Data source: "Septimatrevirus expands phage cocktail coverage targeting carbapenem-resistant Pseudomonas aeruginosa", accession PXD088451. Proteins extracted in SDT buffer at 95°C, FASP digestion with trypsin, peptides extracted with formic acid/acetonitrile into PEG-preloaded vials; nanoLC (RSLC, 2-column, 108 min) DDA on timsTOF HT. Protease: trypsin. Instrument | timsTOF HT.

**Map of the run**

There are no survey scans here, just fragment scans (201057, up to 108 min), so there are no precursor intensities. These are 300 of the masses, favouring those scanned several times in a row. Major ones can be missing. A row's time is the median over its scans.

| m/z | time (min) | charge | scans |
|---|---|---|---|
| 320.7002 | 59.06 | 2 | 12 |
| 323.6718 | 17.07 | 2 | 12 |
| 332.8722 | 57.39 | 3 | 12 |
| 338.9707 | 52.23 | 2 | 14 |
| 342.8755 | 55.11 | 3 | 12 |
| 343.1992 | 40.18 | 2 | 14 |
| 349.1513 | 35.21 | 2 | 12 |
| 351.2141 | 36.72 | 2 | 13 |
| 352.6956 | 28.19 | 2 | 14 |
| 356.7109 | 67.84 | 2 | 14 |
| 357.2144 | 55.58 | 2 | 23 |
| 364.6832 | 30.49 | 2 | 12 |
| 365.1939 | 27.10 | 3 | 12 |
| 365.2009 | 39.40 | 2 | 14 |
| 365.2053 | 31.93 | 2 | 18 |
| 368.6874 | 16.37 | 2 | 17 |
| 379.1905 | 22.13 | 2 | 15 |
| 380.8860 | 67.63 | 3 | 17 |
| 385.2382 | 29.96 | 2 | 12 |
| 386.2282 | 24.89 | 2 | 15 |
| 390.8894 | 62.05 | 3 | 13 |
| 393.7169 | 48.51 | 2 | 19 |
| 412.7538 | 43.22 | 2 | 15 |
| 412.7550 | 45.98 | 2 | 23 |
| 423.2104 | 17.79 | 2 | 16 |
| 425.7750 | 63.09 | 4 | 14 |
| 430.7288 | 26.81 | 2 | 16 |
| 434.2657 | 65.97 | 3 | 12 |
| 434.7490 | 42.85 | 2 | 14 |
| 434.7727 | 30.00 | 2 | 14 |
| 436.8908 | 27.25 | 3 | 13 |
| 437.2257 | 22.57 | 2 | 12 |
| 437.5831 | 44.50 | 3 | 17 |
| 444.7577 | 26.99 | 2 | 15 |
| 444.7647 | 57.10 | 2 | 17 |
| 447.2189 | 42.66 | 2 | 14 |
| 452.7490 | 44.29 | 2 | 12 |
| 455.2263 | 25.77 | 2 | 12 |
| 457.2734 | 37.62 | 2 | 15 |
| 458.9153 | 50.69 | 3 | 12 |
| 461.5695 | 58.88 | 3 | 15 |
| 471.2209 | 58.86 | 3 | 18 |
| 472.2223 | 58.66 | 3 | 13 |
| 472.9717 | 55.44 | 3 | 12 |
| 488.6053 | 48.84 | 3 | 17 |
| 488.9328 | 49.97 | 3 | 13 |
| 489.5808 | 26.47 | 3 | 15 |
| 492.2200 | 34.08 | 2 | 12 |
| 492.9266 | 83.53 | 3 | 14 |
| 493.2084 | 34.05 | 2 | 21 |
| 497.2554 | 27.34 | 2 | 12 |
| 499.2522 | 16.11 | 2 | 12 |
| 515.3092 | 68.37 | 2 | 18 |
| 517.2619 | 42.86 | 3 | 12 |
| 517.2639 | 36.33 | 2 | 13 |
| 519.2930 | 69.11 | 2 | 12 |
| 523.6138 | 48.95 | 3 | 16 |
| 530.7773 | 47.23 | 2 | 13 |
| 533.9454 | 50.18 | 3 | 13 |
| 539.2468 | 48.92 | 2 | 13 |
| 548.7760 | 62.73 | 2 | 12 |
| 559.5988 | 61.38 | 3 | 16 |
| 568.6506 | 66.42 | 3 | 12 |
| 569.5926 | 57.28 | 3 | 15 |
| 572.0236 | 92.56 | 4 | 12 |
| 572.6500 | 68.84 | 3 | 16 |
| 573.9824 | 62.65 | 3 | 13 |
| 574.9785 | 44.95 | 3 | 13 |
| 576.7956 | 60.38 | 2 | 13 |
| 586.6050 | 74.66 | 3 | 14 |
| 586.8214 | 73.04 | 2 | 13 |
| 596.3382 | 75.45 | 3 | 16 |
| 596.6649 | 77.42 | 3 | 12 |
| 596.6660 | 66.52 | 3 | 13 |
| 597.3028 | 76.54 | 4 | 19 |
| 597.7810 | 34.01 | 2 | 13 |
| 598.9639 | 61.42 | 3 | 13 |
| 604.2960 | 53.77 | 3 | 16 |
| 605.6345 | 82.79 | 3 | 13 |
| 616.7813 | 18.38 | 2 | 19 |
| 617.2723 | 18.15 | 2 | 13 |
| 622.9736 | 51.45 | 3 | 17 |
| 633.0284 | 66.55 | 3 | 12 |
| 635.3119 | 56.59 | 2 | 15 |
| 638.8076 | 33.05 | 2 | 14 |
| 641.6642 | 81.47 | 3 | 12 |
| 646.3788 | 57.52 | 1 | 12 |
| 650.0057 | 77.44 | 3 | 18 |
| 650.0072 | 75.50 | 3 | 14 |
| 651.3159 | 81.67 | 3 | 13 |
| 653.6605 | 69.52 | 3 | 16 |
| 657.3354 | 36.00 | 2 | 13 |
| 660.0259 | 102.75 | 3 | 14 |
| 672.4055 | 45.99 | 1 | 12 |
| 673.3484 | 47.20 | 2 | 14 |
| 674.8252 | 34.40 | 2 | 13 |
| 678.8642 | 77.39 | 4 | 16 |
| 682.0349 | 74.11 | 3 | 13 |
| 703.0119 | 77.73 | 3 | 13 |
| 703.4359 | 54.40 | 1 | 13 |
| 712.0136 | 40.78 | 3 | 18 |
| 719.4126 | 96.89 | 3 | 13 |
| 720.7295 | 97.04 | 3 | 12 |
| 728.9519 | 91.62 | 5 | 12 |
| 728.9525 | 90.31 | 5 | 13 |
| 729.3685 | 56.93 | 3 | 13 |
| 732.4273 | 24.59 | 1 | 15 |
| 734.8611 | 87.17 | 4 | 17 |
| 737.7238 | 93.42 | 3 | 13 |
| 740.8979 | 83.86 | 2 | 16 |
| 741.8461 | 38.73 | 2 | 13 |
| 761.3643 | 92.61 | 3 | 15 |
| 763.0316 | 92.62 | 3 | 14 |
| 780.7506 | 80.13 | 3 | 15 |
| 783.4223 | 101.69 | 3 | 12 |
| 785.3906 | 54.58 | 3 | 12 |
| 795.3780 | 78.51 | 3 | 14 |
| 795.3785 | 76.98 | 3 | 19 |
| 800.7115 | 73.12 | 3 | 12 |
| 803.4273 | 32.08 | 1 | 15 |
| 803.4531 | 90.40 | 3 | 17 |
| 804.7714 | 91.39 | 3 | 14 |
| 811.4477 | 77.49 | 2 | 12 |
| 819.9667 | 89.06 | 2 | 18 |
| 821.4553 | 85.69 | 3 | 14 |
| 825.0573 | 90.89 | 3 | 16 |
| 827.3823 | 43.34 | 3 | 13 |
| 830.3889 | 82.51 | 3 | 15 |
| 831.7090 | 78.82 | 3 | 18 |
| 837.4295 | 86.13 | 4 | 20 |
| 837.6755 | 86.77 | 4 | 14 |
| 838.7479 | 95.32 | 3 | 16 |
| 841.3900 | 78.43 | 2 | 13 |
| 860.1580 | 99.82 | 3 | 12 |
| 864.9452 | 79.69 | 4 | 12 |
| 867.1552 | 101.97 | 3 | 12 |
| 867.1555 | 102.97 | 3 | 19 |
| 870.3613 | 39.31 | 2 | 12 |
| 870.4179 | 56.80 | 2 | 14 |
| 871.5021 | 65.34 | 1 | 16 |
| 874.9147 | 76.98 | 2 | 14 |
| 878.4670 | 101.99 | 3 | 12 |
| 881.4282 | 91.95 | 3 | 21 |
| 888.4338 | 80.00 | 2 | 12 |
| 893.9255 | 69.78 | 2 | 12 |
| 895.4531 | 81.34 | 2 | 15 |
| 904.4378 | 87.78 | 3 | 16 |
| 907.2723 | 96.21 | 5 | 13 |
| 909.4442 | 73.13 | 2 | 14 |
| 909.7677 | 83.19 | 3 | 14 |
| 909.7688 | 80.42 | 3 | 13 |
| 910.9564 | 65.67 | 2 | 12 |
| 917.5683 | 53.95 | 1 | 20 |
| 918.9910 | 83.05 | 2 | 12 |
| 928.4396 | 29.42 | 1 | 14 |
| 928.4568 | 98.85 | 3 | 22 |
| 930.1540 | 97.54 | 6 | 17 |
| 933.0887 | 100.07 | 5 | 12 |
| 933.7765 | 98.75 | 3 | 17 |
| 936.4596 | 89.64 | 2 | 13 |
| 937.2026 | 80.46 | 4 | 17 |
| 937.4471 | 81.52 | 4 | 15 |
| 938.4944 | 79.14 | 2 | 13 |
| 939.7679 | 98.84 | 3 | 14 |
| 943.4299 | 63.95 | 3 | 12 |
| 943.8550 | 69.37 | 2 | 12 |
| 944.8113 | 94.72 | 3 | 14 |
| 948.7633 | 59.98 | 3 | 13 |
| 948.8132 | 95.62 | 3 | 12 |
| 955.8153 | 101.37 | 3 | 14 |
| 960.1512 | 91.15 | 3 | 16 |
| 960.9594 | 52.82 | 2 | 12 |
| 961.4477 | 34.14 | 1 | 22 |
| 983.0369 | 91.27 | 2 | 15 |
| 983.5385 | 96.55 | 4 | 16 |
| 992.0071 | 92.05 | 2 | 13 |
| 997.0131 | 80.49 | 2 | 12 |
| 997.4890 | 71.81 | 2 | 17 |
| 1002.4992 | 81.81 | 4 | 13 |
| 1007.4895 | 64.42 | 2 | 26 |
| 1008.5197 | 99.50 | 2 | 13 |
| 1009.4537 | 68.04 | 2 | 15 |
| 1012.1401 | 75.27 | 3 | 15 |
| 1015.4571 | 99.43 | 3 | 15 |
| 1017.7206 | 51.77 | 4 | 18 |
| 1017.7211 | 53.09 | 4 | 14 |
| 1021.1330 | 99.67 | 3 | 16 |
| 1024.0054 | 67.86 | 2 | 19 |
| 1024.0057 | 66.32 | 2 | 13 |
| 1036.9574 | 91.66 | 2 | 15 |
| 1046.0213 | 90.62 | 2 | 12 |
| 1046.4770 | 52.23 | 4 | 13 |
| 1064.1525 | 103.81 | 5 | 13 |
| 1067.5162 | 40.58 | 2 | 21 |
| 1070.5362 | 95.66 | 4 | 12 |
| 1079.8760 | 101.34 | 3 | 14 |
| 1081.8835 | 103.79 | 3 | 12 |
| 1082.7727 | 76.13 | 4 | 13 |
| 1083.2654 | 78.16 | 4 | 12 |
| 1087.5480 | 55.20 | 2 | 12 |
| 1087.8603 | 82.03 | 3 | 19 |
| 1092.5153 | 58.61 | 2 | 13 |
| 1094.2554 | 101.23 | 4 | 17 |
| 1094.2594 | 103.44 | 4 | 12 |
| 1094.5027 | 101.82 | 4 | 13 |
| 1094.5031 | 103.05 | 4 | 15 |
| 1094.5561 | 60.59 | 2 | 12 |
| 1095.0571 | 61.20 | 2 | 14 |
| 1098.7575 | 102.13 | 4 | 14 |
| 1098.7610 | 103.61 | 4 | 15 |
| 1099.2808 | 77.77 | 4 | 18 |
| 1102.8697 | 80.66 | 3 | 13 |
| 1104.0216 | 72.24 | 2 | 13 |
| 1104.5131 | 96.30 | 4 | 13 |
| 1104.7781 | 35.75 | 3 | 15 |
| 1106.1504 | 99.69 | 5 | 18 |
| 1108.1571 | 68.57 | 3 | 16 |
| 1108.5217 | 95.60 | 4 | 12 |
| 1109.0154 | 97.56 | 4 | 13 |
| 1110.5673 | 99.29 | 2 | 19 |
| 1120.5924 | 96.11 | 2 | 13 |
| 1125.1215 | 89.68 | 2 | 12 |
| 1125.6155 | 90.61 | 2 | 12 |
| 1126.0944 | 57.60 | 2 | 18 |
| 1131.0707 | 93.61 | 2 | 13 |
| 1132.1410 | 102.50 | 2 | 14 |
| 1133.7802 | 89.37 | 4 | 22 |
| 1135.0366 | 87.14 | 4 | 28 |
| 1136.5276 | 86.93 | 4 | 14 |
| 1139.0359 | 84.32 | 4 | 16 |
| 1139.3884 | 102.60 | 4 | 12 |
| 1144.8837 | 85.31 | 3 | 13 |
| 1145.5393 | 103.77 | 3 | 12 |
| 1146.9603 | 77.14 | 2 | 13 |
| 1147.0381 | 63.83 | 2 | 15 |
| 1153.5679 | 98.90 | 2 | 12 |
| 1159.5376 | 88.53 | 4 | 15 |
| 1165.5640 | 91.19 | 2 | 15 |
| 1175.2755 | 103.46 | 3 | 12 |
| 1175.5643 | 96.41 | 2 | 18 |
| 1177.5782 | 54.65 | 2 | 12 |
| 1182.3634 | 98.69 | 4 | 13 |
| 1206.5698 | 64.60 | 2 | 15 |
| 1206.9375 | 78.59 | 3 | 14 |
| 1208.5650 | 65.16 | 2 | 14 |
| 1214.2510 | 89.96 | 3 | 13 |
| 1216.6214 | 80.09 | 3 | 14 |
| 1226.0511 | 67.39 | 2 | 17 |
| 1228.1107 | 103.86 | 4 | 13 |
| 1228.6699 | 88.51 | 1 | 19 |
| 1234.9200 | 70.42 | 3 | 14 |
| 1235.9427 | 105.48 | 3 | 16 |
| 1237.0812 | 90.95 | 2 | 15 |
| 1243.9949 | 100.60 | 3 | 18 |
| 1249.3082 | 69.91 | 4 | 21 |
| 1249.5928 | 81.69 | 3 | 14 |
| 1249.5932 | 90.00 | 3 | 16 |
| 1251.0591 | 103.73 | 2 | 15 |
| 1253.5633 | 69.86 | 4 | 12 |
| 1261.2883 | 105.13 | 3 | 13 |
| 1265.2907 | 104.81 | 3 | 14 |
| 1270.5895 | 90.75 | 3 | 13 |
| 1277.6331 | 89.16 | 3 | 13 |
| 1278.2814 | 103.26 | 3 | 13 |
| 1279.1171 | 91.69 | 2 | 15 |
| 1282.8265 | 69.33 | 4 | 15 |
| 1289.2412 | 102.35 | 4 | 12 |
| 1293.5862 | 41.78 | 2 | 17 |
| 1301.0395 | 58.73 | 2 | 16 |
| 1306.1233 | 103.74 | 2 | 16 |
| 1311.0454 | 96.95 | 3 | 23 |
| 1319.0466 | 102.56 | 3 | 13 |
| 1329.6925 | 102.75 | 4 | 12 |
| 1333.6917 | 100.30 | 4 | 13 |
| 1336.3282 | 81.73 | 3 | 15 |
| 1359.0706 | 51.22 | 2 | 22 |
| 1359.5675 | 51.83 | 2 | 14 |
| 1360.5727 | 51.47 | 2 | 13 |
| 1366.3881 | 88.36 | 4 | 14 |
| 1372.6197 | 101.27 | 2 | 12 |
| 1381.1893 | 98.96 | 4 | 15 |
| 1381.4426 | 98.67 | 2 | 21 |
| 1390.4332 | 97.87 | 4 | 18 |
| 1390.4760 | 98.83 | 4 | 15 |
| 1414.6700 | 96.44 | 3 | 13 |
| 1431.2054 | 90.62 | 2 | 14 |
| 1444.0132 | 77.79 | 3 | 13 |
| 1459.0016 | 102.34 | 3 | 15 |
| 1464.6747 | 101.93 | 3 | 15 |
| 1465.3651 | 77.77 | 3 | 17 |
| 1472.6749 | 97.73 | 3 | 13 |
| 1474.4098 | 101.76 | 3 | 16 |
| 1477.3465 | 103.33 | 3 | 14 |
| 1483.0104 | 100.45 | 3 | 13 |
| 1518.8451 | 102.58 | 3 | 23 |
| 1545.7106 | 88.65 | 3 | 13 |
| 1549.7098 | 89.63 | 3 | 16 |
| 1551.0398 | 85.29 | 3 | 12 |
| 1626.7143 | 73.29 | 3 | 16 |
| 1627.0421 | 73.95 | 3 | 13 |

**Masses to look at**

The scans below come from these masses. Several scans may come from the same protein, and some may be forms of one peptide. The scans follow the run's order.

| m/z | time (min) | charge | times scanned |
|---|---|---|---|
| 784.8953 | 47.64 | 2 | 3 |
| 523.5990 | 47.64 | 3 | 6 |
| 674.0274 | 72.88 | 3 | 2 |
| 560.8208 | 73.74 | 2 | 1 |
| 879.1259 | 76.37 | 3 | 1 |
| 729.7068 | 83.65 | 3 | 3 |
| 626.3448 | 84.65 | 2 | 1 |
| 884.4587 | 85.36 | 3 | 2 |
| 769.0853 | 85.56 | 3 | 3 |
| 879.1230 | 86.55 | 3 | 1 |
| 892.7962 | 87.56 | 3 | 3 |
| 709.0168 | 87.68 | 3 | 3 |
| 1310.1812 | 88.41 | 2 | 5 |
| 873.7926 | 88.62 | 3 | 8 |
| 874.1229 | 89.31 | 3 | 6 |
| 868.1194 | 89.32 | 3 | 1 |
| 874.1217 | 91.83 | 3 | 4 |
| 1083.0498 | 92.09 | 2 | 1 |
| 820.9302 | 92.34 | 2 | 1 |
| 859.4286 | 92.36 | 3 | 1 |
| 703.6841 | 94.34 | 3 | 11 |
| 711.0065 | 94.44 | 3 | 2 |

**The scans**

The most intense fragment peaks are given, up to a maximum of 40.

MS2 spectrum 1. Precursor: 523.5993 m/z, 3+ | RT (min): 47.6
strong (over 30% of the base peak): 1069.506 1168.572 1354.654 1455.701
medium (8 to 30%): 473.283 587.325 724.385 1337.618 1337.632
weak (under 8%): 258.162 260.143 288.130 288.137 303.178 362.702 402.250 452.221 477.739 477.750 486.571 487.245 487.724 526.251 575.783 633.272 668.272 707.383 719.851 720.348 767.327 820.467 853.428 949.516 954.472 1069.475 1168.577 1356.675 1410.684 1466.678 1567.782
Matched peaks: 303.178 is y2 +QR; 402.250 is y3 +V; 473.283 is y4 +A; 587.325 is y5 +N; 724.385 is y6 +H; 362.702 is y6++; 853.428 is y7 +E; 954.472 is y8 +T; 477.739 is y8++; 1069.506 is y9 +D; 1168.572 is y10 +V; 1354.654 is y11 +W; 452.221 is y11+++; 1455.701 is y12 +T; 526.251 is y9-H2O++; 575.783 is y10-H2O++; 1337.618 is y11-NH3; 288.137 is int. TW
Likeliest peptide: ITWVDTEHNAVQR (99%)
Source protein: Baseplate (A0A6M4B767, Pseudomonas phage Epa15)

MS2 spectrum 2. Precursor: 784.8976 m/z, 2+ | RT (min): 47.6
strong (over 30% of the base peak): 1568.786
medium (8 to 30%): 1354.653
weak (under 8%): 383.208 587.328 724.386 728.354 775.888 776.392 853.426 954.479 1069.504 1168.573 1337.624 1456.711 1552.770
The same neutral mass as scan 1, in a different charge state and at about the same time. The peaks in common include scan 1's y5, y6, y7, y8, y9, y10 and y11.
Matched peaks: 587.328 is y5; 724.386 is y6 +H; 853.426 is y7 +E; 954.479 is y8 +T; 1069.504 is y9 +D; 1168.573 is y10 +V; 1354.653 is y11 +W; 728.354 is y12++ +T; 1337.624 is y11-NH3; 383.208 is b3-H2O; 775.888 is prec-H2O++; 1568.786 is prec; 776.392 is prec-H2O++ M+1
Likeliest peptide: ITWVDTEHNAVQR (99%)
Source protein: Baseplate (A0A6M4B767, Pseudomonas phage Epa15)

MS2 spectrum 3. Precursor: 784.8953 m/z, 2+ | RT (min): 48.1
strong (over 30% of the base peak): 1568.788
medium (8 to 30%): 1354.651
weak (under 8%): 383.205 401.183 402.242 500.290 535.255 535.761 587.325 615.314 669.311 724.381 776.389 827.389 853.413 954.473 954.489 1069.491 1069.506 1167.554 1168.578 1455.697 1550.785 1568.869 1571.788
Same neutral mass as scan 1, in a different charge state and at about the same time. Recurring here: that scan's y5, y6, y7, y8, y9, y10, y11 and y12.
Matched peaks: 402.242 is y3 +VQR; 587.325 is y5 +NA; 724.381 is y6 +H; 853.413 is y7 +E; 954.473 is y8 +T; 1069.506 is y9 +D; 535.255 is y9++; 1168.578 is y10 +V; 1354.651 is y11 +W; 1455.697 is y12 +T; 500.290 is b4; 615.314 is b5 +D; 1167.554 is b10; 669.311 is y11-NH3++; 383.205 is b3-H2O; 827.389 is b7-H2O; 776.389 is prec-NH3++; 1568.788 is prec; 401.183 is int. WVD
Likeliest peptide: ITWVDTEHNAVQR (99%)
Source protein: Baseplate (A0A6M4B767, Pseudomonas phage Epa15)

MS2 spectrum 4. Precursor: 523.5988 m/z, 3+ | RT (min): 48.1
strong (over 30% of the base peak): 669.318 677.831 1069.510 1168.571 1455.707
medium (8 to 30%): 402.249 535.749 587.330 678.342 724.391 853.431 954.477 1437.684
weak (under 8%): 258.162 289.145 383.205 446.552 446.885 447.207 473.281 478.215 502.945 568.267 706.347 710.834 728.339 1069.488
The same neutral mass as scan 3, at another charge and at about the same time. Recurring here: that scan's y3, y5, y6, y7, y8, y9, y10 and y12.
Matched peaks: 402.249 is y3 +VQR; 473.281 is y4 +A; 587.330 is y5 +N; 724.391 is y6 +H; 853.431 is y7 +E; 954.477 is y8 +T; 1069.510 is y9 +D; 1168.571 is y10 +V; 677.831 is y11++ +W; 1455.707 is y12 +T; 669.318 is y11-NH3++; 1437.684 is y12-H2O; 383.205 is b3-H2O
Likeliest peptide: ITWVDTEHNAVQR (99%)
Source protein: Baseplate (A0A6M4B767, Pseudomonas phage Epa15)

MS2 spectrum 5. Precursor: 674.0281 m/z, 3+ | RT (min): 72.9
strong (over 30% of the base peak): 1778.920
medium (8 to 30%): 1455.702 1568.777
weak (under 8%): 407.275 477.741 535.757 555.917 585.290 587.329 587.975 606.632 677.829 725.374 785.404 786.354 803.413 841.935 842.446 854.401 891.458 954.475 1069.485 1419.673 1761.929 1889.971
Relative to scan 1, the neutral mass is about 451.29 Da heavier. Recurring here: scan 1's y5, y8, y8++ and y12.
Matched peaks: 587.329 is y5; 954.475 is y8 +TEH; 477.741 is y8++; 677.829 is y11++ +WVD; 1455.702 is y12 +T; 1568.777 is y13 +I; 1778.920 is y15 +PL; 1889.971 is y16-NH3
Likeliest peptide: IQPLITWVDTEHNAVQR (90%)
Source protein: Baseplate (A0A6M4B767, Pseudomonas phage Epa15)

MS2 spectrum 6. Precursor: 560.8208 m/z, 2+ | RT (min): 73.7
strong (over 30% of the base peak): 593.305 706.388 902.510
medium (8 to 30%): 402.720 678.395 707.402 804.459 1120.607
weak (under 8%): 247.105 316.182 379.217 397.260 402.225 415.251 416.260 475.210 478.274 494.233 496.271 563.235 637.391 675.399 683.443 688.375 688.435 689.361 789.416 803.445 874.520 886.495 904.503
Matched peaks: 415.251 is y4; 478.274 is b4; 593.305 is b5 +D; 706.388 is b6 +I; 803.445 is b7 +P; 402.225 is b7++; 902.510 is b8 +V; 688.375 is b6-H2O; 689.361 is b6-NH3; 678.395 is a6; 874.520 is a8
Likeliest peptide: HQLVDIPVIS (99%)
Source protein: Baseplate (A0A6M4B767, Pseudomonas phage Epa15)

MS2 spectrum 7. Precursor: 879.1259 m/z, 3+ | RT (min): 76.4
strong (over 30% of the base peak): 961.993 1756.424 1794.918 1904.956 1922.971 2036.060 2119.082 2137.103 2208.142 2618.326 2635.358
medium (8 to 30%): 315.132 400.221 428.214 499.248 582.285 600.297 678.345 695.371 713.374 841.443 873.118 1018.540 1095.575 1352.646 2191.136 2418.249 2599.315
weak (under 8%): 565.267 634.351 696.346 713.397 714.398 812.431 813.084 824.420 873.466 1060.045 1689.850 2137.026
Matched peaks: 1794.918 is y15; 1922.971 is y16 +Q; 961.993 is y16++; 2036.060 is y17 +I; 1018.540 is y17++; 2137.103 is y18 +T; 2208.142 is y19 +A; 812.431 is y21+++ +NI; 315.132 is b3 +AEN; 428.214 is b4 +I; 499.248 is b5 +A; 600.297 is b6 +T; 713.374 is b7 +I; 841.443 is b8 +Q; 1352.646 is y11-H2O; 1904.956 is y16-H2O; 2119.082 is y18-H2O; 1060.045 is y18-H2O++; 2191.136 is y19-NH3; 1095.575 is y19-H2O++; 2418.249 is y21-NH3; 582.285 is b6-H2O; 695.371 is b7-H2O; 824.420 is b8-NH3; 400.221 is a4; 873.118 is prec-H2O+++; 2635.358 is prec
Likeliest peptide: AENIATIQPLITW[+15.9949]VDTEHNAVQR (25%); else AENIATIQPLITWVDTEH[+15.9949]NAVQR (10%); else something else (65%)
The peaks do not settle the modification site.
Source protein: Baseplate (A0A6M4B767, Pseudomonas phage Epa15), if the peptide is right

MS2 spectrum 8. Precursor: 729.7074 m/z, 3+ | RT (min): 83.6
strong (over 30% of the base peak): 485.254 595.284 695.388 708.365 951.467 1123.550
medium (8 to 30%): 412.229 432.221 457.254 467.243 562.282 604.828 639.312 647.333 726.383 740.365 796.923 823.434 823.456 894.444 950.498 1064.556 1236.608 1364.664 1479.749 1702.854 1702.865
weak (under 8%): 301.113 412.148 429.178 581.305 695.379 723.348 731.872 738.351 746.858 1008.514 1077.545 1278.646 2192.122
Matched peaks: 432.221 is y4; 595.284 is y5 +Y; 708.365 is y6 +I; 894.444 is y7 +W; 951.467 is y8 +G; 1064.556 is y9 +I; 1236.608 is y11 +GD; 1364.664 is y12 +Q; 746.858 is y13++ +Q; 1702.854 is y15 +PI; 485.254 is b4; 695.388 is b6 +PI; 823.456 is b7 +Q; 412.229 is b7++; 1008.514 is b9 +QG; 1123.550 is b10 +D; 562.282 is b10++; 647.333 is b12++ +IG; 1479.749 is b13 +W; 740.365 is b13++; 796.923 is b14++ +I; 738.351 is y13-NH3++; 467.243 is b4-H2O; 731.872 is b13-NH3++; 457.254 is a4; 301.113 is int. QGD; 639.312 is int. PIQQGD
Likeliest peptide: HISFPIQQGDIGWIYAADR (99%)
Source protein: Baseplate (A0A6M4B767, Pseudomonas phage Epa15)

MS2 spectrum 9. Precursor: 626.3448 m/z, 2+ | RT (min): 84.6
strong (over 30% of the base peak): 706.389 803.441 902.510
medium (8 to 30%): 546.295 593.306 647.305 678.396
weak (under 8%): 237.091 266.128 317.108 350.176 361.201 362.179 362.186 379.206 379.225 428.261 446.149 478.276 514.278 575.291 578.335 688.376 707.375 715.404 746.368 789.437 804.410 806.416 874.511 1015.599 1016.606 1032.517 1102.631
Relative to scan 6, the neutral mass is about 131.05 Da heavier. The peaks in common include that scan's b4, b5, b6, b7 and b8. Moved by the same mass: that scan's y4 to 546.295 (y5 here).
Matched peaks: 237.091 is y2 +SM; 350.176 is y3 +I; 546.295 is y5 +PV; 266.128 is b2 +HQ; 379.206 is b3 +L; 478.276 is b4 +V; 593.306 is b5 +D; 706.389 is b6 +I; 803.441 is b7 +P; 902.510 is b8 +V; 1015.599 is b9 +I; 1102.631 is b10 +S; 361.201 is b3-H2O; 362.179 is b3-NH3; 575.291 is b5-H2O; 688.376 is b6-H2O; 678.396 is a6; 874.511 is a8; 1016.606 is b9 M+1
Likeliest peptide: HQLVDIPVISM (99%)
Source protein: Baseplate (A0A6M4B767, Pseudomonas phage Epa15)

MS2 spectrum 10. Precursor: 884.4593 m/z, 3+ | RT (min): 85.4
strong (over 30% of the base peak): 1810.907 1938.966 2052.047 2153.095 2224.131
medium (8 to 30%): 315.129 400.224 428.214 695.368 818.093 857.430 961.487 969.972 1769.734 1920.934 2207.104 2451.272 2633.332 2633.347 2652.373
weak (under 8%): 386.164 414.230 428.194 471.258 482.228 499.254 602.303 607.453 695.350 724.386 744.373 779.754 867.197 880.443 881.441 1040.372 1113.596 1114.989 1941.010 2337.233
Matched peaks: 724.386 is y6; 857.430 is y14++; 1810.907 is y15 +P; 1938.966 is y16 +Q; 2052.047 is y17 +I; 2153.095 is y18 +T; 2224.131 is y19 +A; 2337.233 is y20 +I; 2451.272 is y21 +N; 315.129 is b3 +AEN; 428.214 is b4 +I; 499.254 is b5 +A; 2207.104 is y19-NH3; 482.228 is b5-NH3; 695.368 is b7-H2O; 471.258 is a5
Likeliest peptide: AENIATIQPLITW[+31.9898]VDTEHNAVQR (35%); else something else (65%)
Source protein: Baseplate (A0A6M4B767, Pseudomonas phage Epa15), if the peptide is right

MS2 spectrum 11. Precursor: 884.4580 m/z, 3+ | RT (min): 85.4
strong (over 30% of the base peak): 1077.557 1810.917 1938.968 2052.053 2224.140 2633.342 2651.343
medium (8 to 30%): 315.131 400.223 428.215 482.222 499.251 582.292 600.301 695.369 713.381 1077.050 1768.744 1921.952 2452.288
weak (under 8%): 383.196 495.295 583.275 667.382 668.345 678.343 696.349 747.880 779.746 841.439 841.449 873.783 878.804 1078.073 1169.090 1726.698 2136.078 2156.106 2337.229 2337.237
Matched peaks: 1810.917 is y15; 1938.968 is y16 +Q; 2052.053 is y17 +I; 1077.050 is y18++ +T; 2224.140 is y19 +A; 2337.229 is y20 +I; 779.746 is y20+++; 315.131 is b3 +AEN; 428.215 is b4 +I; 499.251 is b5 +A; 600.301 is b6 +T; 713.381 is b7 +I; 841.439 is b8 +Q; 1921.952 is y16-NH3; 2136.078 is y18-NH3; 482.222 is b5-NH3; 582.292 is b6-H2O; 583.275 is b6-NH3; 695.369 is b7-H2O; 696.349 is b7-NH3; 2651.343 is prec; 1077.557 is y18++ M+1
Likeliest peptide: AENIATIQPLITW[+31.9898]VDTEHNAVQR (30%); else something else (70%)
Source protein: Baseplate (A0A6M4B767, Pseudomonas phage Epa15), if the peptide is right

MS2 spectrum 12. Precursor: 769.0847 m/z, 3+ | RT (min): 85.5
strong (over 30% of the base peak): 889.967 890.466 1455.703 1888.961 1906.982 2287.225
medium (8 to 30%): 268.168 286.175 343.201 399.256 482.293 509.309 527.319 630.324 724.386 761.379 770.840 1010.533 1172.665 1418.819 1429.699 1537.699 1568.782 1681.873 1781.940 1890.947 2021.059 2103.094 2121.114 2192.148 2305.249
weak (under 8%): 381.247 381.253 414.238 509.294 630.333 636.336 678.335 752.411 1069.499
Compared with scan 1, the neutral mass is about 736.46 Da heavier. Recurring here: scan 1's y6, y9 and y12.
Matched peaks: 724.386 is y6; 1069.499 is y9 +DTE; 1455.703 is y12 +TWV; 1568.782 is y13 +I; 1681.873 is y14 +L; 889.967 is y15++ +P; 1906.982 is y16 +Q; 1010.533 is y17++ +I; 2121.114 is y18 +T; 2192.148 is y19 +A; 286.175 is b3 +IAT; 399.256 is b4 +I; 527.319 is b5 +Q; 1888.961 is y16-H2O; 2103.094 is y18-H2O; 268.168 is b3-H2O; 381.253 is b4-H2O; 509.309 is b5-H2O; 414.238 is int. ATIQ; 890.466 is y15++ M+1
Likeliest peptide: IATIQPLITWVDTEHNAVQR (99%)
Source protein: Baseplate (A0A6M4B767, Pseudomonas phage Epa15)

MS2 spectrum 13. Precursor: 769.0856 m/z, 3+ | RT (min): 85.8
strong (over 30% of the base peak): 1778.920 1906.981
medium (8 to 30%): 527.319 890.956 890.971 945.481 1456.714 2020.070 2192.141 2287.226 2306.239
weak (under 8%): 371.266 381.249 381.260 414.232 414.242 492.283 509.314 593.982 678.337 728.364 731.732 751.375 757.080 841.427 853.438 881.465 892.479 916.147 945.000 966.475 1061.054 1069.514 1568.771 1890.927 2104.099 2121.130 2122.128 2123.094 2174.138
The same precursor as scan 12 and at about the same time. Shared peaks include that scan's b5, y9, y13, y16, y18 and y19.
Matched peaks: 853.438 is y7; 1069.514 is y9 +DT; 728.364 is y12++ +TWV; 1568.771 is y13 +I; 841.427 is y14++ +L; 1778.920 is y15 +P; 1906.981 is y16 +Q; 2020.070 is y17 +I; 2121.130 is y18 +T; 1061.054 is y18++; 2192.141 is y19 +A; 527.319 is b5; 881.465 is y15-NH3++; 945.000 is y16-H2O++; 945.481 is y16-NH3++; 2104.099 is y18-NH3; 2174.138 is y19-H2O; 381.249 is b4-H2O; 509.314 is b5-H2O; 414.232 is int. ATIQ; 2122.128 is y18 M+1
Likeliest peptide: IATIQPLITWVDTEHNAVQR (99%)
Source protein: Baseplate (A0A6M4B767, Pseudomonas phage Epa15)

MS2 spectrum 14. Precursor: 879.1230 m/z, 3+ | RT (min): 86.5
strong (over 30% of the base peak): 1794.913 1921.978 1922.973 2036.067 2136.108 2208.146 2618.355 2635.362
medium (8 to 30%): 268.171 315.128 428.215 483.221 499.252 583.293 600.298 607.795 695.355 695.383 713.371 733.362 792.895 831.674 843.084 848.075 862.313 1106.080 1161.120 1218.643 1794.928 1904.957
Matched peaks: 792.895 is y13++; 1794.913 is y15 +PL; 1922.973 is y16 +Q; 2036.067 is y17 +I; 2208.146 is y19 +AT; 1161.120 is y20++ +I; 315.128 is b3 +AEN; 428.215 is b4 +I; 499.252 is b5 +A; 600.298 is b6 +T; 1904.957 is y16-H2O; 695.383 is b7-H2O; 2635.362 is prec
Likeliest peptide: AENIATIQPLITW[+15.9949]VDTEHNAVQR (25%); else AENIATIQPLITWVDTEH[+15.9949]NAVQR (10%); else something else (65%)
The peaks do not settle the modification site.
Source protein: Baseplate (A0A6M4B767, Pseudomonas phage Epa15), if the peptide is right

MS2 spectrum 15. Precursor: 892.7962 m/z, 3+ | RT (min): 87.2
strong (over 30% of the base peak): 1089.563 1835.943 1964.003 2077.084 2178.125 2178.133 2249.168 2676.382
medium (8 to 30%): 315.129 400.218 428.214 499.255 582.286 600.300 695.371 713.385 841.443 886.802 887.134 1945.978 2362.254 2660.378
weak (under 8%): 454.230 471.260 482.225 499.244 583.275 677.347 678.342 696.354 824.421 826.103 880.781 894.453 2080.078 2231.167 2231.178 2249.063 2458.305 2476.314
Matched peaks: 1835.943 is y15; 1964.003 is y16 +Q; 2077.084 is y17 +I; 2178.133 is y18 +T; 1089.563 is y18++; 2249.168 is y19 +A; 2362.254 is y20 +I; 2476.314 is y21 +N; 826.103 is y21+++; 315.129 is b3 +AEN; 428.214 is b4 +I; 499.255 is b5 +A; 600.300 is b6 +T; 713.385 is b7 +I; 841.443 is b8 +Q; 1945.978 is y16-H2O; 2231.167 is y19-H2O; 2458.305 is y21-H2O; 482.225 is b5-NH3; 582.286 is b6-H2O; 583.275 is b6-NH3; 695.371 is b7-H2O; 696.354 is b7-NH3; 824.421 is b8-NH3; 400.218 is a4; 471.260 is a5; 886.802 is prec-H2O+++; 2676.382 is prec; 887.134 is prec-H2O+++ M+1
Likeliest peptide: AENIATIQPLITWVDTEH[+57.0215]NAVQR (30%); else something else (70%)
Source protein: Baseplate (A0A6M4B767, Pseudomonas phage Epa15), if the peptide is right

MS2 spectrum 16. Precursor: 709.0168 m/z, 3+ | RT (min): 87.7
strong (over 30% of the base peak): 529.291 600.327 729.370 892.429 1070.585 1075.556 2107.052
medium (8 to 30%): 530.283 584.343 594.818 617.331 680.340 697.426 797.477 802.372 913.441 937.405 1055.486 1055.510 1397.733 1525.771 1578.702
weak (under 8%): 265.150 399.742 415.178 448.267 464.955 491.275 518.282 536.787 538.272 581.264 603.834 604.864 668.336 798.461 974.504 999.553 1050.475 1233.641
Matched peaks: 581.264 is y4; 680.340 is y5 +V; 1075.556 is y9; 538.272 is y9++; 594.818 is y10++ +I; 668.336 is y11++ +M[+15.9949]; 913.441 is y15++; 415.178 is b4; 937.405 is b8; 1050.475 is b9 +I
Likeliest peptide: DALDFEVM[+15.9949]IPAQVVQYDR (90%)
Source protein: Baseplate (A0A6M4B767, Pseudomonas phage Epa15)

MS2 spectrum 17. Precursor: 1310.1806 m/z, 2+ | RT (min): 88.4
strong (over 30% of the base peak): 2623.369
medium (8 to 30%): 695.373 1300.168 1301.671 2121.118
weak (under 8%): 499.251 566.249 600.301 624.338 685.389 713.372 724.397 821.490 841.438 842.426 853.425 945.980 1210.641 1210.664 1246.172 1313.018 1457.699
Against scan 13, this peptide measures about 314.11 Da heavier. Recurring here: scan 13's y7 and y18. Moved by the same mass: that scan's b5 to 841.438 (b8 here).
Matched peaks: 724.397 is y6; 853.425 is y7 +E; 2121.118 is y18; 499.251 is b5; 600.301 is b6 +T; 713.372 is b7 +I; 841.438 is b8 +Q; 695.373 is b7-H2O; 685.389 is a7; 1301.671 is prec-NH3++
Likeliest peptide: AENIATIQPLITWVDTEHNAVQR (90%)
Source protein: Baseplate (A0A6M4B767, Pseudomonas phage Epa15)

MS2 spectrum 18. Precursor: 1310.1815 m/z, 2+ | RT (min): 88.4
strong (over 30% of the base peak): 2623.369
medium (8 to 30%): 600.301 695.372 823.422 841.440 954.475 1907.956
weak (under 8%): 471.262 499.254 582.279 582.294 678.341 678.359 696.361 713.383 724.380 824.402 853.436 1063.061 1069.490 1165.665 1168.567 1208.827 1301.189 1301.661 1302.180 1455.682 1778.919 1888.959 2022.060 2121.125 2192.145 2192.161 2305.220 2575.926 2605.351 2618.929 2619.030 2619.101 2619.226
The same precursor as scan 17 and at about the same time. The peaks in common include scan 17's b5, b6, b7, b8, y7 and y18.
Matched peaks: 724.380 is y6; 853.436 is y7 +E; 954.475 is y8 +T; 1069.490 is y9 +D; 1168.567 is y10 +V; 1455.682 is y12 +TW; 1778.919 is y15 +PLI; 2121.125 is y18 +TIQ; 2192.145 is y19 +A; 2305.220 is y20 +I; 499.254 is b5; 600.301 is b6 +T; 713.383 is b7 +I; 841.440 is b8 +Q; 1888.959 is y16-H2O; 582.294 is b6-H2O; 695.372 is b7-H2O; 696.361 is b7-NH3; 823.422 is b8-H2O; 824.402 is b8-NH3; 1301.189 is prec-H2O++; 1301.661 is prec-NH3++
Likeliest peptide: AENIATIQPLITWVDTEHNAVQR (99%)
Source protein: Baseplate (A0A6M4B767, Pseudomonas phage Epa15)

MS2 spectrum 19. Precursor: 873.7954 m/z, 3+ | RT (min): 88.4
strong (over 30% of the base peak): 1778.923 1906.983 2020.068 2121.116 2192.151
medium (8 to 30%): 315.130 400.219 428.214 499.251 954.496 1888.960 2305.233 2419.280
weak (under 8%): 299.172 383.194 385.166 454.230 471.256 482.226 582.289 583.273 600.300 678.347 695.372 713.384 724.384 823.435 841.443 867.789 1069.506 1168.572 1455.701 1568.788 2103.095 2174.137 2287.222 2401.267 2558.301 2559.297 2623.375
The same neutral mass as scan 18, in a different charge state and at about the same time. Recurring here: scan 18's y6, y9, y10, y12, y15, y18, y19 and y20.
Matched peaks: 724.384 is y6; 1069.506 is y9 +DTE; 1168.572 is y10 +V; 1455.701 is y12 +TW; 1568.788 is y13 +I; 1778.923 is y15 +PL; 1906.983 is y16 +Q; 2020.068 is y17 +I; 2121.116 is y18 +T; 2192.151 is y19 +A; 2305.233 is y20 +I; 2419.280 is y21 +N; 315.130 is b3 +AEN; 428.214 is b4 +I; 499.251 is b5 +A; 600.300 is b6 +T; 713.384 is b7 +I; 841.443 is b8 +Q; 1888.960 is y16-H2O; 2103.095 is y18-H2O; 2174.137 is y19-H2O; 2287.222 is y20-H2O; 2401.267 is y21-H2O; 482.226 is b5-NH3; 582.289 is b6-H2O; 583.273 is b6-NH3; 695.372 is b7-H2O; 823.435 is b8-H2O; 400.219 is a4; 471.256 is a5; 867.789 is prec-H2O+++; 299.172 is int. NIA
Likeliest peptide: AENIATIQPLITWVDTEHNAVQR (99%)
Source protein: Baseplate (A0A6M4B767, Pseudomonas phage Epa15)

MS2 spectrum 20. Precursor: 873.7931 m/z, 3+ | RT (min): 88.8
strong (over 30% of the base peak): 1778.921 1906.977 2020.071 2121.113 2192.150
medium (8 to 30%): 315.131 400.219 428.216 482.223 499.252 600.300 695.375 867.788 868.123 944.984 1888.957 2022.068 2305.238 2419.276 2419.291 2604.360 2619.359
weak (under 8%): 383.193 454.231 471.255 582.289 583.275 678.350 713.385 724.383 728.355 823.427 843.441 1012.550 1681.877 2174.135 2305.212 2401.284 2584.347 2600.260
Same precursor as scan 19 and at about the same time. Shared peaks include scan 19's y6, y15, y16, y17, y18, y19, y20 and y21.
Matched peaks: 724.383 is y6; 728.355 is y12++; 1681.877 is y14 +LI; 1778.921 is y15 +P; 1906.977 is y16 +Q; 2020.071 is y17 +I; 2121.113 is y18 +T; 2192.150 is y19 +A; 2305.238 is y20 +I; 2419.276 is y21 +N; 315.131 is b3 +AEN; 428.216 is b4 +I; 499.252 is b5 +A; 600.300 is b6 +T; 713.385 is b7 +I; 1888.957 is y16-H2O; 944.984 is y16-H2O++; 2174.135 is y19-H2O; 2401.284 is y21-H2O; 482.223 is b5-NH3; 582.289 is b6-H2O; 583.275 is b6-NH3; 695.375 is b7-H2O; 823.427 is b8-H2O; 400.219 is a4; 471.255 is a5; 867.788 is prec-H2O+++; 868.123 is prec-NH3+++; 2619.359 is prec
Likeliest peptide: AENIATIQPLITWVDTEHNAVQR (90%)
Source protein: Baseplate (A0A6M4B767, Pseudomonas phage Epa15)

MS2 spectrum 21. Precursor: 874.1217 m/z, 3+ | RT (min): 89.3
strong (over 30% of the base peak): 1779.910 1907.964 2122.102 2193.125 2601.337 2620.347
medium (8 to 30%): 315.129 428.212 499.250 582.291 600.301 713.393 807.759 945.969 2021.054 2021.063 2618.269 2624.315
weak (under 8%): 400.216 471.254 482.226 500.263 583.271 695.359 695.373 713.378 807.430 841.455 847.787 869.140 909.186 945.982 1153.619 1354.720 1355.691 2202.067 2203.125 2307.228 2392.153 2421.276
Compared with scan 19, the neutral mass is about 0.98 Da heavier. The peaks in common include that scan's b3, b4, b5, b6, b7 and b8. Moved by the same mass: scan 19's y15 to 1779.910, y16 to 1907.964, y17 to 2021.054, y18 to 2122.102, y19 to 2193.125.
Matched peaks: 1779.910 is y15; 1907.964 is y16 +Q; 2021.054 is y17 +I; 2122.102 is y18 +T; 2193.125 is y19 +A; 1153.619 is y20++ +I; 807.430 is y21+++ +N; 315.129 is b3 +AEN; 428.212 is b4 +I; 499.250 is b5 +A; 600.301 is b6 +T; 713.378 is b7 +I; 841.455 is b8 +Q; 945.969 is y16-NH3++; 482.226 is b5-NH3; 582.291 is b6-H2O; 583.271 is b6-NH3; 695.373 is b7-H2O; 2202.067 is b20-NH3; 471.254 is a5; 2620.347 is prec; 807.759 is y21+++ M+1
Likeliest peptide: AENIATIQPLITWVDTEHN[+0.9840]AVQR (60%); else AENIATIQPLITWVDTEHNAVQ[+0.9840]R (15%); else something else (25%)
The peaks do not settle the modification site.
Source protein: Baseplate (A0A6M4B767, Pseudomonas phage Epa15), if the peptide is right

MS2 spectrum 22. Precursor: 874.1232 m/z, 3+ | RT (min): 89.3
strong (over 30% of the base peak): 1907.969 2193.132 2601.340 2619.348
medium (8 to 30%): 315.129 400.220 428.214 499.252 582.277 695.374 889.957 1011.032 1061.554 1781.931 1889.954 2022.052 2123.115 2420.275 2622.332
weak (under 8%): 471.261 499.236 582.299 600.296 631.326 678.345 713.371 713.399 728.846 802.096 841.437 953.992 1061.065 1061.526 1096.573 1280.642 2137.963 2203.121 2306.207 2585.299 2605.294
Matched peaks: 889.957 is y15++; 953.992 is y16++ +Q; 1061.065 is y18++ +TI; 1096.573 is y19++ +A; 315.129 is b3 +AEN; 428.214 is b4 +I; 499.252 is b5 +A; 600.296 is b6 +T; 713.371 is b7 +I; 841.437 is b8 +Q; 1889.954 is y16-NH3; 695.374 is b7-H2O; 400.220 is a4; 2619.348 is prec
Likeliest peptide: AENIATIQPLITWVDTEHNAVQR picked at isotope +1 (75%); else AENIATIQPLITWVDTEHN[+0.9840]AVQR (5%); else AENIATIQ[+0.9840]PLITWVDTEHNAVQR (5%); else something else (15%)
Source protein: Baseplate (A0A6M4B767, Pseudomonas phage Epa15)

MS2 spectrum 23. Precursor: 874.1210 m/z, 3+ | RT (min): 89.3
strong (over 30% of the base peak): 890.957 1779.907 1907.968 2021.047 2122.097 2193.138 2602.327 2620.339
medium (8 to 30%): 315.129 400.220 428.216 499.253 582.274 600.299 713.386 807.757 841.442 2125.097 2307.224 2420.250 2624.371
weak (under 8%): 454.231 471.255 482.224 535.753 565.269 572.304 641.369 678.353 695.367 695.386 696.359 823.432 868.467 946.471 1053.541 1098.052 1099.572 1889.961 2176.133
Relative to scan 19, this peptide measures about 0.98 Da heavier. Recurring here: that scan's b3, b4, b5, b6, b7 and b8. Moved by the same mass: scan 19's y15 to 1779.907, y16 to 1907.968, y17 to 2021.047, y18 to 2122.097, y19 to 2193.138.
Matched peaks: 535.753 is y9++; 1779.907 is y15; 1907.968 is y16 +Q; 2021.047 is y17 +I; 2122.097 is y18 +T; 2193.138 is y19 +A; 2420.250 is y21 +NI; 315.129 is b3 +AEN; 428.216 is b4 +I; 499.253 is b5 +A; 600.299 is b6 +T; 713.386 is b7 +I; 841.442 is b8 +Q; 1889.961 is y16-H2O; 482.224 is b5-NH3; 695.367 is b7-H2O; 696.359 is b7-NH3; 823.432 is b8-H2O; 400.220 is a4; 471.255 is a5; 572.304 is a6; 2620.339 is prec
Likeliest peptide: AENIATIQPLITWVDTEHN[+0.9840]AVQR (65%); else AENIATIQPLITWVDTEHNAVQ[+0.9840]R (15%); else something else (20%)
The peaks do not settle the modification site.
Source protein: Baseplate (A0A6M4B767, Pseudomonas phage Epa15), if the peptide is right

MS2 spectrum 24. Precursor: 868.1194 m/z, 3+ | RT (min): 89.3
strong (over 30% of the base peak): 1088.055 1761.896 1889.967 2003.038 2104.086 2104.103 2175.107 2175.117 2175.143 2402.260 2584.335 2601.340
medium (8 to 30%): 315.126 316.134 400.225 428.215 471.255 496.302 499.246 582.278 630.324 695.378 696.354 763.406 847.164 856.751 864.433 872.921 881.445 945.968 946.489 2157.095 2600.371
Matched peaks: 1761.896 is y15; 881.445 is y15++; 1889.967 is y16 +Q; 2003.038 is y17 +I; 2104.086 is y18 +T; 2175.117 is y19 +A; 1088.055 is y19++; 763.406 is y20+++ +I; 2402.260 is y21 +N; 315.126 is b3 +AEN; 428.215 is b4 +I; 499.246 is b5 +A; 872.921 is y15-NH3++; 2157.095 is y19-H2O; 582.278 is b6-H2O; 695.378 is b7-H2O; 696.354 is b7-NH3; 471.255 is a5
Likeliest peptide: AENIATIQPLITWVDTEHN[-17.0265]AVQR (25%); else AENIATIQPLITWVDTEHNAVQ[-17.0265]R (10%); else something else (65%)
The peaks do not settle the modification site.
Source protein: Baseplate (A0A6M4B767, Pseudomonas phage Epa15), if the peptide is right

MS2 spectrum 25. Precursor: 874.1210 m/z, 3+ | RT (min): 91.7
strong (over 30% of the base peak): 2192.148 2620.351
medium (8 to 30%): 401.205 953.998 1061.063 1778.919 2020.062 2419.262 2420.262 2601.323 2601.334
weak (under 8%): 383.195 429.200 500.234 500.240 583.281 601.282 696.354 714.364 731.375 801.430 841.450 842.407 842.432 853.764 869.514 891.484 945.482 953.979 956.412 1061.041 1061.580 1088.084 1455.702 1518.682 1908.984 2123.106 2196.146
Relative to scan 19, the neutral mass is about 0.98 Da heavier. The peaks in common include that scan's y12, y15, y17 and y19. Shifted by that mass: scan 19's b4 to 429.200, b5 to 500.234, b6 to 601.282, b7 to 714.364, b8 to 842.432.
Matched peaks: 1455.702 is y12; 841.450 is y14++ +LI; 1778.919 is y15 +P; 953.998 is y16++ +Q; 2020.062 is y17 +I; 1061.063 is y18++ +T; 2192.148 is y19 +A; 2420.262 is y21 +N[+0.9840]I; 429.200 is b4; 500.234 is b5 +A; 601.282 is b6 +T; 714.364 is b7 +I; 842.432 is b8 +Q; 945.482 is y16-NH3++; 1088.084 is y19-NH3++; 583.281 is b6-H2O; 696.354 is b7-H2O; 401.205 is a4; 2620.351 is prec
Likeliest peptide: AEN[+0.9840]IATIQPLITWVDTEHNAVQR (85%); else something else (15%)
Source protein: Baseplate (A0A6M4B767, Pseudomonas phage Epa15)

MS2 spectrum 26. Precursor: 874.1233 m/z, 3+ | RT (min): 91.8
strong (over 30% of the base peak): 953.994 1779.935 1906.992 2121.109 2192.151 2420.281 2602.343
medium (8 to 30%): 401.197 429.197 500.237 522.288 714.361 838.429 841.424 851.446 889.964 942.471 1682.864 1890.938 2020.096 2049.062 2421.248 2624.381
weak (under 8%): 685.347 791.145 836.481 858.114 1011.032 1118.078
The same precursor as scan 25 and at about the same time. Recurring here: scan 25's b4, b5, b7, y16++, y17, y19 and y21.
Matched peaks: 841.424 is y14++; 889.964 is y15++ +P; 1906.992 is y16 +Q; 953.994 is y16++; 2020.096 is y17 +I; 2121.109 is y18 +T; 2192.151 is y19 +A; 2420.281 is y21 +N[+0.9840]I; 429.197 is b4; 500.237 is b5 +A; 714.361 is b7 +TI
Likeliest peptide: AEN[+0.9840]IATIQPLITWVDTEHNAVQR (85%); else something else (15%)
Source protein: Baseplate (A0A6M4B767, Pseudomonas phage Epa15)

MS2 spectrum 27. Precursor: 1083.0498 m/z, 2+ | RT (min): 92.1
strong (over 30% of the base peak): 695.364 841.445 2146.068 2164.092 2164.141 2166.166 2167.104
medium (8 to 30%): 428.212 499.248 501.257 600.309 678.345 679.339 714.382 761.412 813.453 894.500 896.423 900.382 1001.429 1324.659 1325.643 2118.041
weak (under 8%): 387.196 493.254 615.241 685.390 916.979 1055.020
Relative to scan 17, this peptide measures about 454.26 Da lighter. Recurring here: that scan's b5, b6 and b8.
Matched peaks: 615.241 is y5; 900.382 is y7 +WV; 1001.429 is y8 +T; 1324.659 is y11 +PLI; 428.212 is b4; 499.248 is b5 +A; 600.309 is b6 +T; 841.445 is b8 +IQ; 916.979 is y16-H2O++; 695.364 is b7-H2O; 813.453 is a8
Likeliest peptide: AENIATIQPLITWVDTEHN (90%)
Source protein: Baseplate (A0A6M4B767, Pseudomonas phage Epa15)

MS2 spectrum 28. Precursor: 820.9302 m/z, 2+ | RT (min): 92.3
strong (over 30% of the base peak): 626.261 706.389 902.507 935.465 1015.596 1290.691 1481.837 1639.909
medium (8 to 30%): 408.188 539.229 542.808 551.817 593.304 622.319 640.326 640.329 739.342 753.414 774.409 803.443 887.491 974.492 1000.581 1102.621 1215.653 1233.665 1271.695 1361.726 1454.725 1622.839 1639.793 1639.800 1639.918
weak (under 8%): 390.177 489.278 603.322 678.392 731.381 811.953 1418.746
Relative to scan 9, this peptide measures about 389.17 Da heavier. Shared peaks include that scan's b5, b6, b7, b8, b9 and b10. Moved by the same mass: scan 9's y2 to 626.261 (y7 here), y3 to 739.342 (y8 here), y5 to 935.465 (y10 here).
Matched peaks: 408.188 is y5; 539.229 is y6 +M; 626.261 is y7 +S; 739.342 is y8 +I; 935.465 is y10 +PV; 593.304 is b5; 706.389 is b6 +I; 803.443 is b7 +P; 902.507 is b8 +V; 1015.596 is b9 +I; 1102.621 is b10 +S; 551.817 is b10++; 1233.665 is b11 +M; 1290.691 is b12 +G; 1361.726 is b13 +A; 1418.746 is b14 +G; 542.808 is b10-H2O++; 1215.653 is b11-H2O; 678.392 is a6
Likeliest peptide: HQLVDIPVISMGAGGF (99%)
Source protein: Baseplate (A0A6M4B767, Pseudomonas phage Epa15)

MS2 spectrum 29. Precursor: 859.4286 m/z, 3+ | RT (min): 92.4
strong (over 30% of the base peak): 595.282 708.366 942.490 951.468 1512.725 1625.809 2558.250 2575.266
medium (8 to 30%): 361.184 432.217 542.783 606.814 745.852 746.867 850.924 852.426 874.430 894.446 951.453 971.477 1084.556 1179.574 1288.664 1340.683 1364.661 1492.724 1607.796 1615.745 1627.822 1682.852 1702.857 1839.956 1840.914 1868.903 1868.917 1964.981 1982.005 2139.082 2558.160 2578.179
Relative to scan 8, the neutral mass is about 389.16 Da heavier. Recurring here: scan 8's y4, y5, y6, y7, y8, y12, y13++ and y15. Moved by the same mass, divided by the ion's charge: that scan's b4 to 874.430 (b9 here), b6 to 1084.556 (b11 here), b7++ to 606.814 (b12++ here), b10 to 1512.725 (b15 here), b13 to 1868.903 (b18 here).
Matched peaks: 361.184 is y3 +ADR; 432.217 is y4 +A; 595.282 is y5 +Y; 708.366 is y6 +I; 894.446 is y7 +W; 951.468 is y8 +G; 1179.574 is y10 +DI; 1364.661 is y12 +QG; 1492.724 is y13 +Q; 746.867 is y13++; 1702.857 is y15 +PI; 874.430 is b9; 971.477 is b10 +P; 1084.556 is b11 +I; 542.783 is b11++; 606.814 is b12++ +Q; 1340.683 is b13 +Q; 1512.725 is b15 +GD; 1625.809 is b16 +I; 1682.852 is b17 +G; 1868.903 is b18 +W; 1982.005 is b19 +I; 1607.796 is b16-H2O; 1964.981 is b19-NH3; 1840.914 is a18
Likeliest peptide: GAGGFHISFPIQQGDIGWIYAADR (99%)
Source protein: Baseplate (A0A6M4B767, Pseudomonas phage Epa15)

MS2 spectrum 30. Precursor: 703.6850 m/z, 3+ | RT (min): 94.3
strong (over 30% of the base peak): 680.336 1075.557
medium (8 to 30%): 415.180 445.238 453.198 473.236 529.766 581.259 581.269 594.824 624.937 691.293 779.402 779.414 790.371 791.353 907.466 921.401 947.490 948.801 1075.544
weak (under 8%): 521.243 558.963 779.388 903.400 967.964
Relative to scan 16, the neutral mass is about 16.00 Da lighter. The peaks in common include scan 16's b4, y4, y5, y9 and y10++. Shifted by that mass: scan 16's b8 to 921.401.
Matched peaks: 581.269 is y4; 680.336 is y5 +V; 779.402 is y6 +V; 907.466 is y7 +Q; 1075.557 is y9 +PA; 594.824 is y10++ +I; 415.180 is b4; 691.293 is b6 +FE; 790.371 is b7 +V; 921.401 is b8 +M; 445.238 is y7-H2O++; 529.766 is y9-NH3++; 903.400 is b8-H2O
Likeliest peptide: DALDFEVMIPAQVVQYDR (99%)
Source protein: Baseplate (A0A6M4B767, Pseudomonas phage Epa15)

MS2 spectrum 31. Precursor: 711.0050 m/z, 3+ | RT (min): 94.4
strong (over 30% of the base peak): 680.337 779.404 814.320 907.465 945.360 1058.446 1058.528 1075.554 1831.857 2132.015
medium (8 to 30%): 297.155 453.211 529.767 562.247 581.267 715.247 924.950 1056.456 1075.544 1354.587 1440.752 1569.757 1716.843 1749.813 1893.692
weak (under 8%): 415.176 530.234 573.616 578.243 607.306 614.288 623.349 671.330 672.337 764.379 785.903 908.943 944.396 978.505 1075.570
Matched peaks: no ion series assigned
Likeliest peptide: unassigned

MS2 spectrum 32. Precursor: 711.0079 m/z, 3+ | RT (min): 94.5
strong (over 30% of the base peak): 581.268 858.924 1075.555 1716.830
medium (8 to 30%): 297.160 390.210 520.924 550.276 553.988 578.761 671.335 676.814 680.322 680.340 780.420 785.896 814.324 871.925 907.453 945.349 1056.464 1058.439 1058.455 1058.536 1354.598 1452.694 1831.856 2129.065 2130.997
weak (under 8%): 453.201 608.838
Matched peaks: 453.201 is y3 +YDR; 581.268 is y4 +Q; 680.340 is y5 +V; 390.210 is y6++ +V; 907.453 is y7 +Q; 1075.555 is y9 +PA; 1716.830 is y14; 858.924 is y14++; 1831.856 is y15 +D; 1056.464 is b9; 1058.536 is y9-NH3; 2130.997 is prec
Likeliest peptide: DALDFEVMIPAQVVQYDR with a sodium ion in place of a proton (+21.982 Da); the site is not settled (40%); else something else (60%)
Source protein: Baseplate (A0A6M4B767, Pseudomonas phage Epa15), if the peptide is right

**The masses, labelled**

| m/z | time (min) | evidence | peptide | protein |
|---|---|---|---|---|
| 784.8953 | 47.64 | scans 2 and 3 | ITWVDTEHNAVQR | Baseplate (A0A6M4B767) |
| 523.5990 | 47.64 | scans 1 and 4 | ITWVDTEHNAVQR | Baseplate (A0A6M4B767) |
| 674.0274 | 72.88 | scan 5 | IQPLITWVDTEHNAVQR | Baseplate (A0A6M4B767) |
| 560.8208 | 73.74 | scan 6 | HQLVDIPVIS | Baseplate (A0A6M4B767) |
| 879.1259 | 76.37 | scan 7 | AENIATIQPLITW[+15.9949]VDTEHNAVQR (only a guess) | Baseplate (A0A6M4B767), if the peptide is right |
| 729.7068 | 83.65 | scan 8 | HISFPIQQGDIGWIYAADR | Baseplate (A0A6M4B767) |
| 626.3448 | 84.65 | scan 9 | HQLVDIPVISM | Baseplate (A0A6M4B767) |
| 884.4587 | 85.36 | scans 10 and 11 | AENIATIQPLITW[+31.9898]VDTEHNAVQR (only a guess) | Baseplate (A0A6M4B767), if the peptide is right |
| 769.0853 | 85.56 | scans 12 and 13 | IATIQPLITWVDTEHNAVQR | Baseplate (A0A6M4B767) |
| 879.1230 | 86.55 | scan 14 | AENIATIQPLITW[+15.9949]VDTEHNAVQR (only a guess) | Baseplate (A0A6M4B767), if the peptide is right |
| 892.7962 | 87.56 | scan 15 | AENIATIQPLITWVDTEH[+57.0215]NAVQR (only a guess) | Baseplate (A0A6M4B767), if the peptide is right |
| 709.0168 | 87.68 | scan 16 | DALDFEVM[+15.9949]IPAQVVQYDR | Baseplate (A0A6M4B767) |
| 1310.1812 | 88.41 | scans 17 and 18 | AENIATIQPLITWVDTEHNAVQR | Baseplate (A0A6M4B767) |
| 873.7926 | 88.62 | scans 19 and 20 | AENIATIQPLITWVDTEHNAVQR | Baseplate (A0A6M4B767) |
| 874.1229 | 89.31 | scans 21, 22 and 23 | AENIATIQPLITWVDTEHNAVQR picked at isotope +1 (modification uncertain) | Baseplate (A0A6M4B767) |
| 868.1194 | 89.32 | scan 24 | AENIATIQPLITWVDTEHN[-17.0265]AVQR (only a guess) | Baseplate (A0A6M4B767), if the peptide is right |
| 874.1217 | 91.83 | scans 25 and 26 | AEN[+0.9840]IATIQPLITWVDTEHNAVQR | Baseplate (A0A6M4B767) |
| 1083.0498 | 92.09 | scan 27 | AENIATIQPLITWVDTEHN | Baseplate (A0A6M4B767) |
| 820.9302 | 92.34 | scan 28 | HQLVDIPVISMGAGGF | Baseplate (A0A6M4B767) |
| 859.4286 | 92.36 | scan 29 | GAGGFHISFPIQQGDIGWIYAADR | Baseplate (A0A6M4B767) |
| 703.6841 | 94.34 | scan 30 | DALDFEVMIPAQVVQYDR | Baseplate (A0A6M4B767) |
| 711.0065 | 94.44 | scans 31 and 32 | DALDFEVMIPAQVVQYDR with a sodium ion in place of a proton (+21.982 Da); the site is not settled (only a guess) | Baseplate (A0A6M4B767), if the peptide is right |

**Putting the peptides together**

- Scans 1, 2, 3, 4, 5, 6, 8, 9, 12, 13, 16, 17, 18, 19, 20, 22, 25, 26, 27, 28, 29 and 30: 11 peptides of Baseplate (A0A6M4B767, Pseudomonas phage Epa15). These scans cover residues 28-103 of its 221 residues. Scans 7, 10, 11, 14, 15, 21, 23, 24 and 32 may belong here too.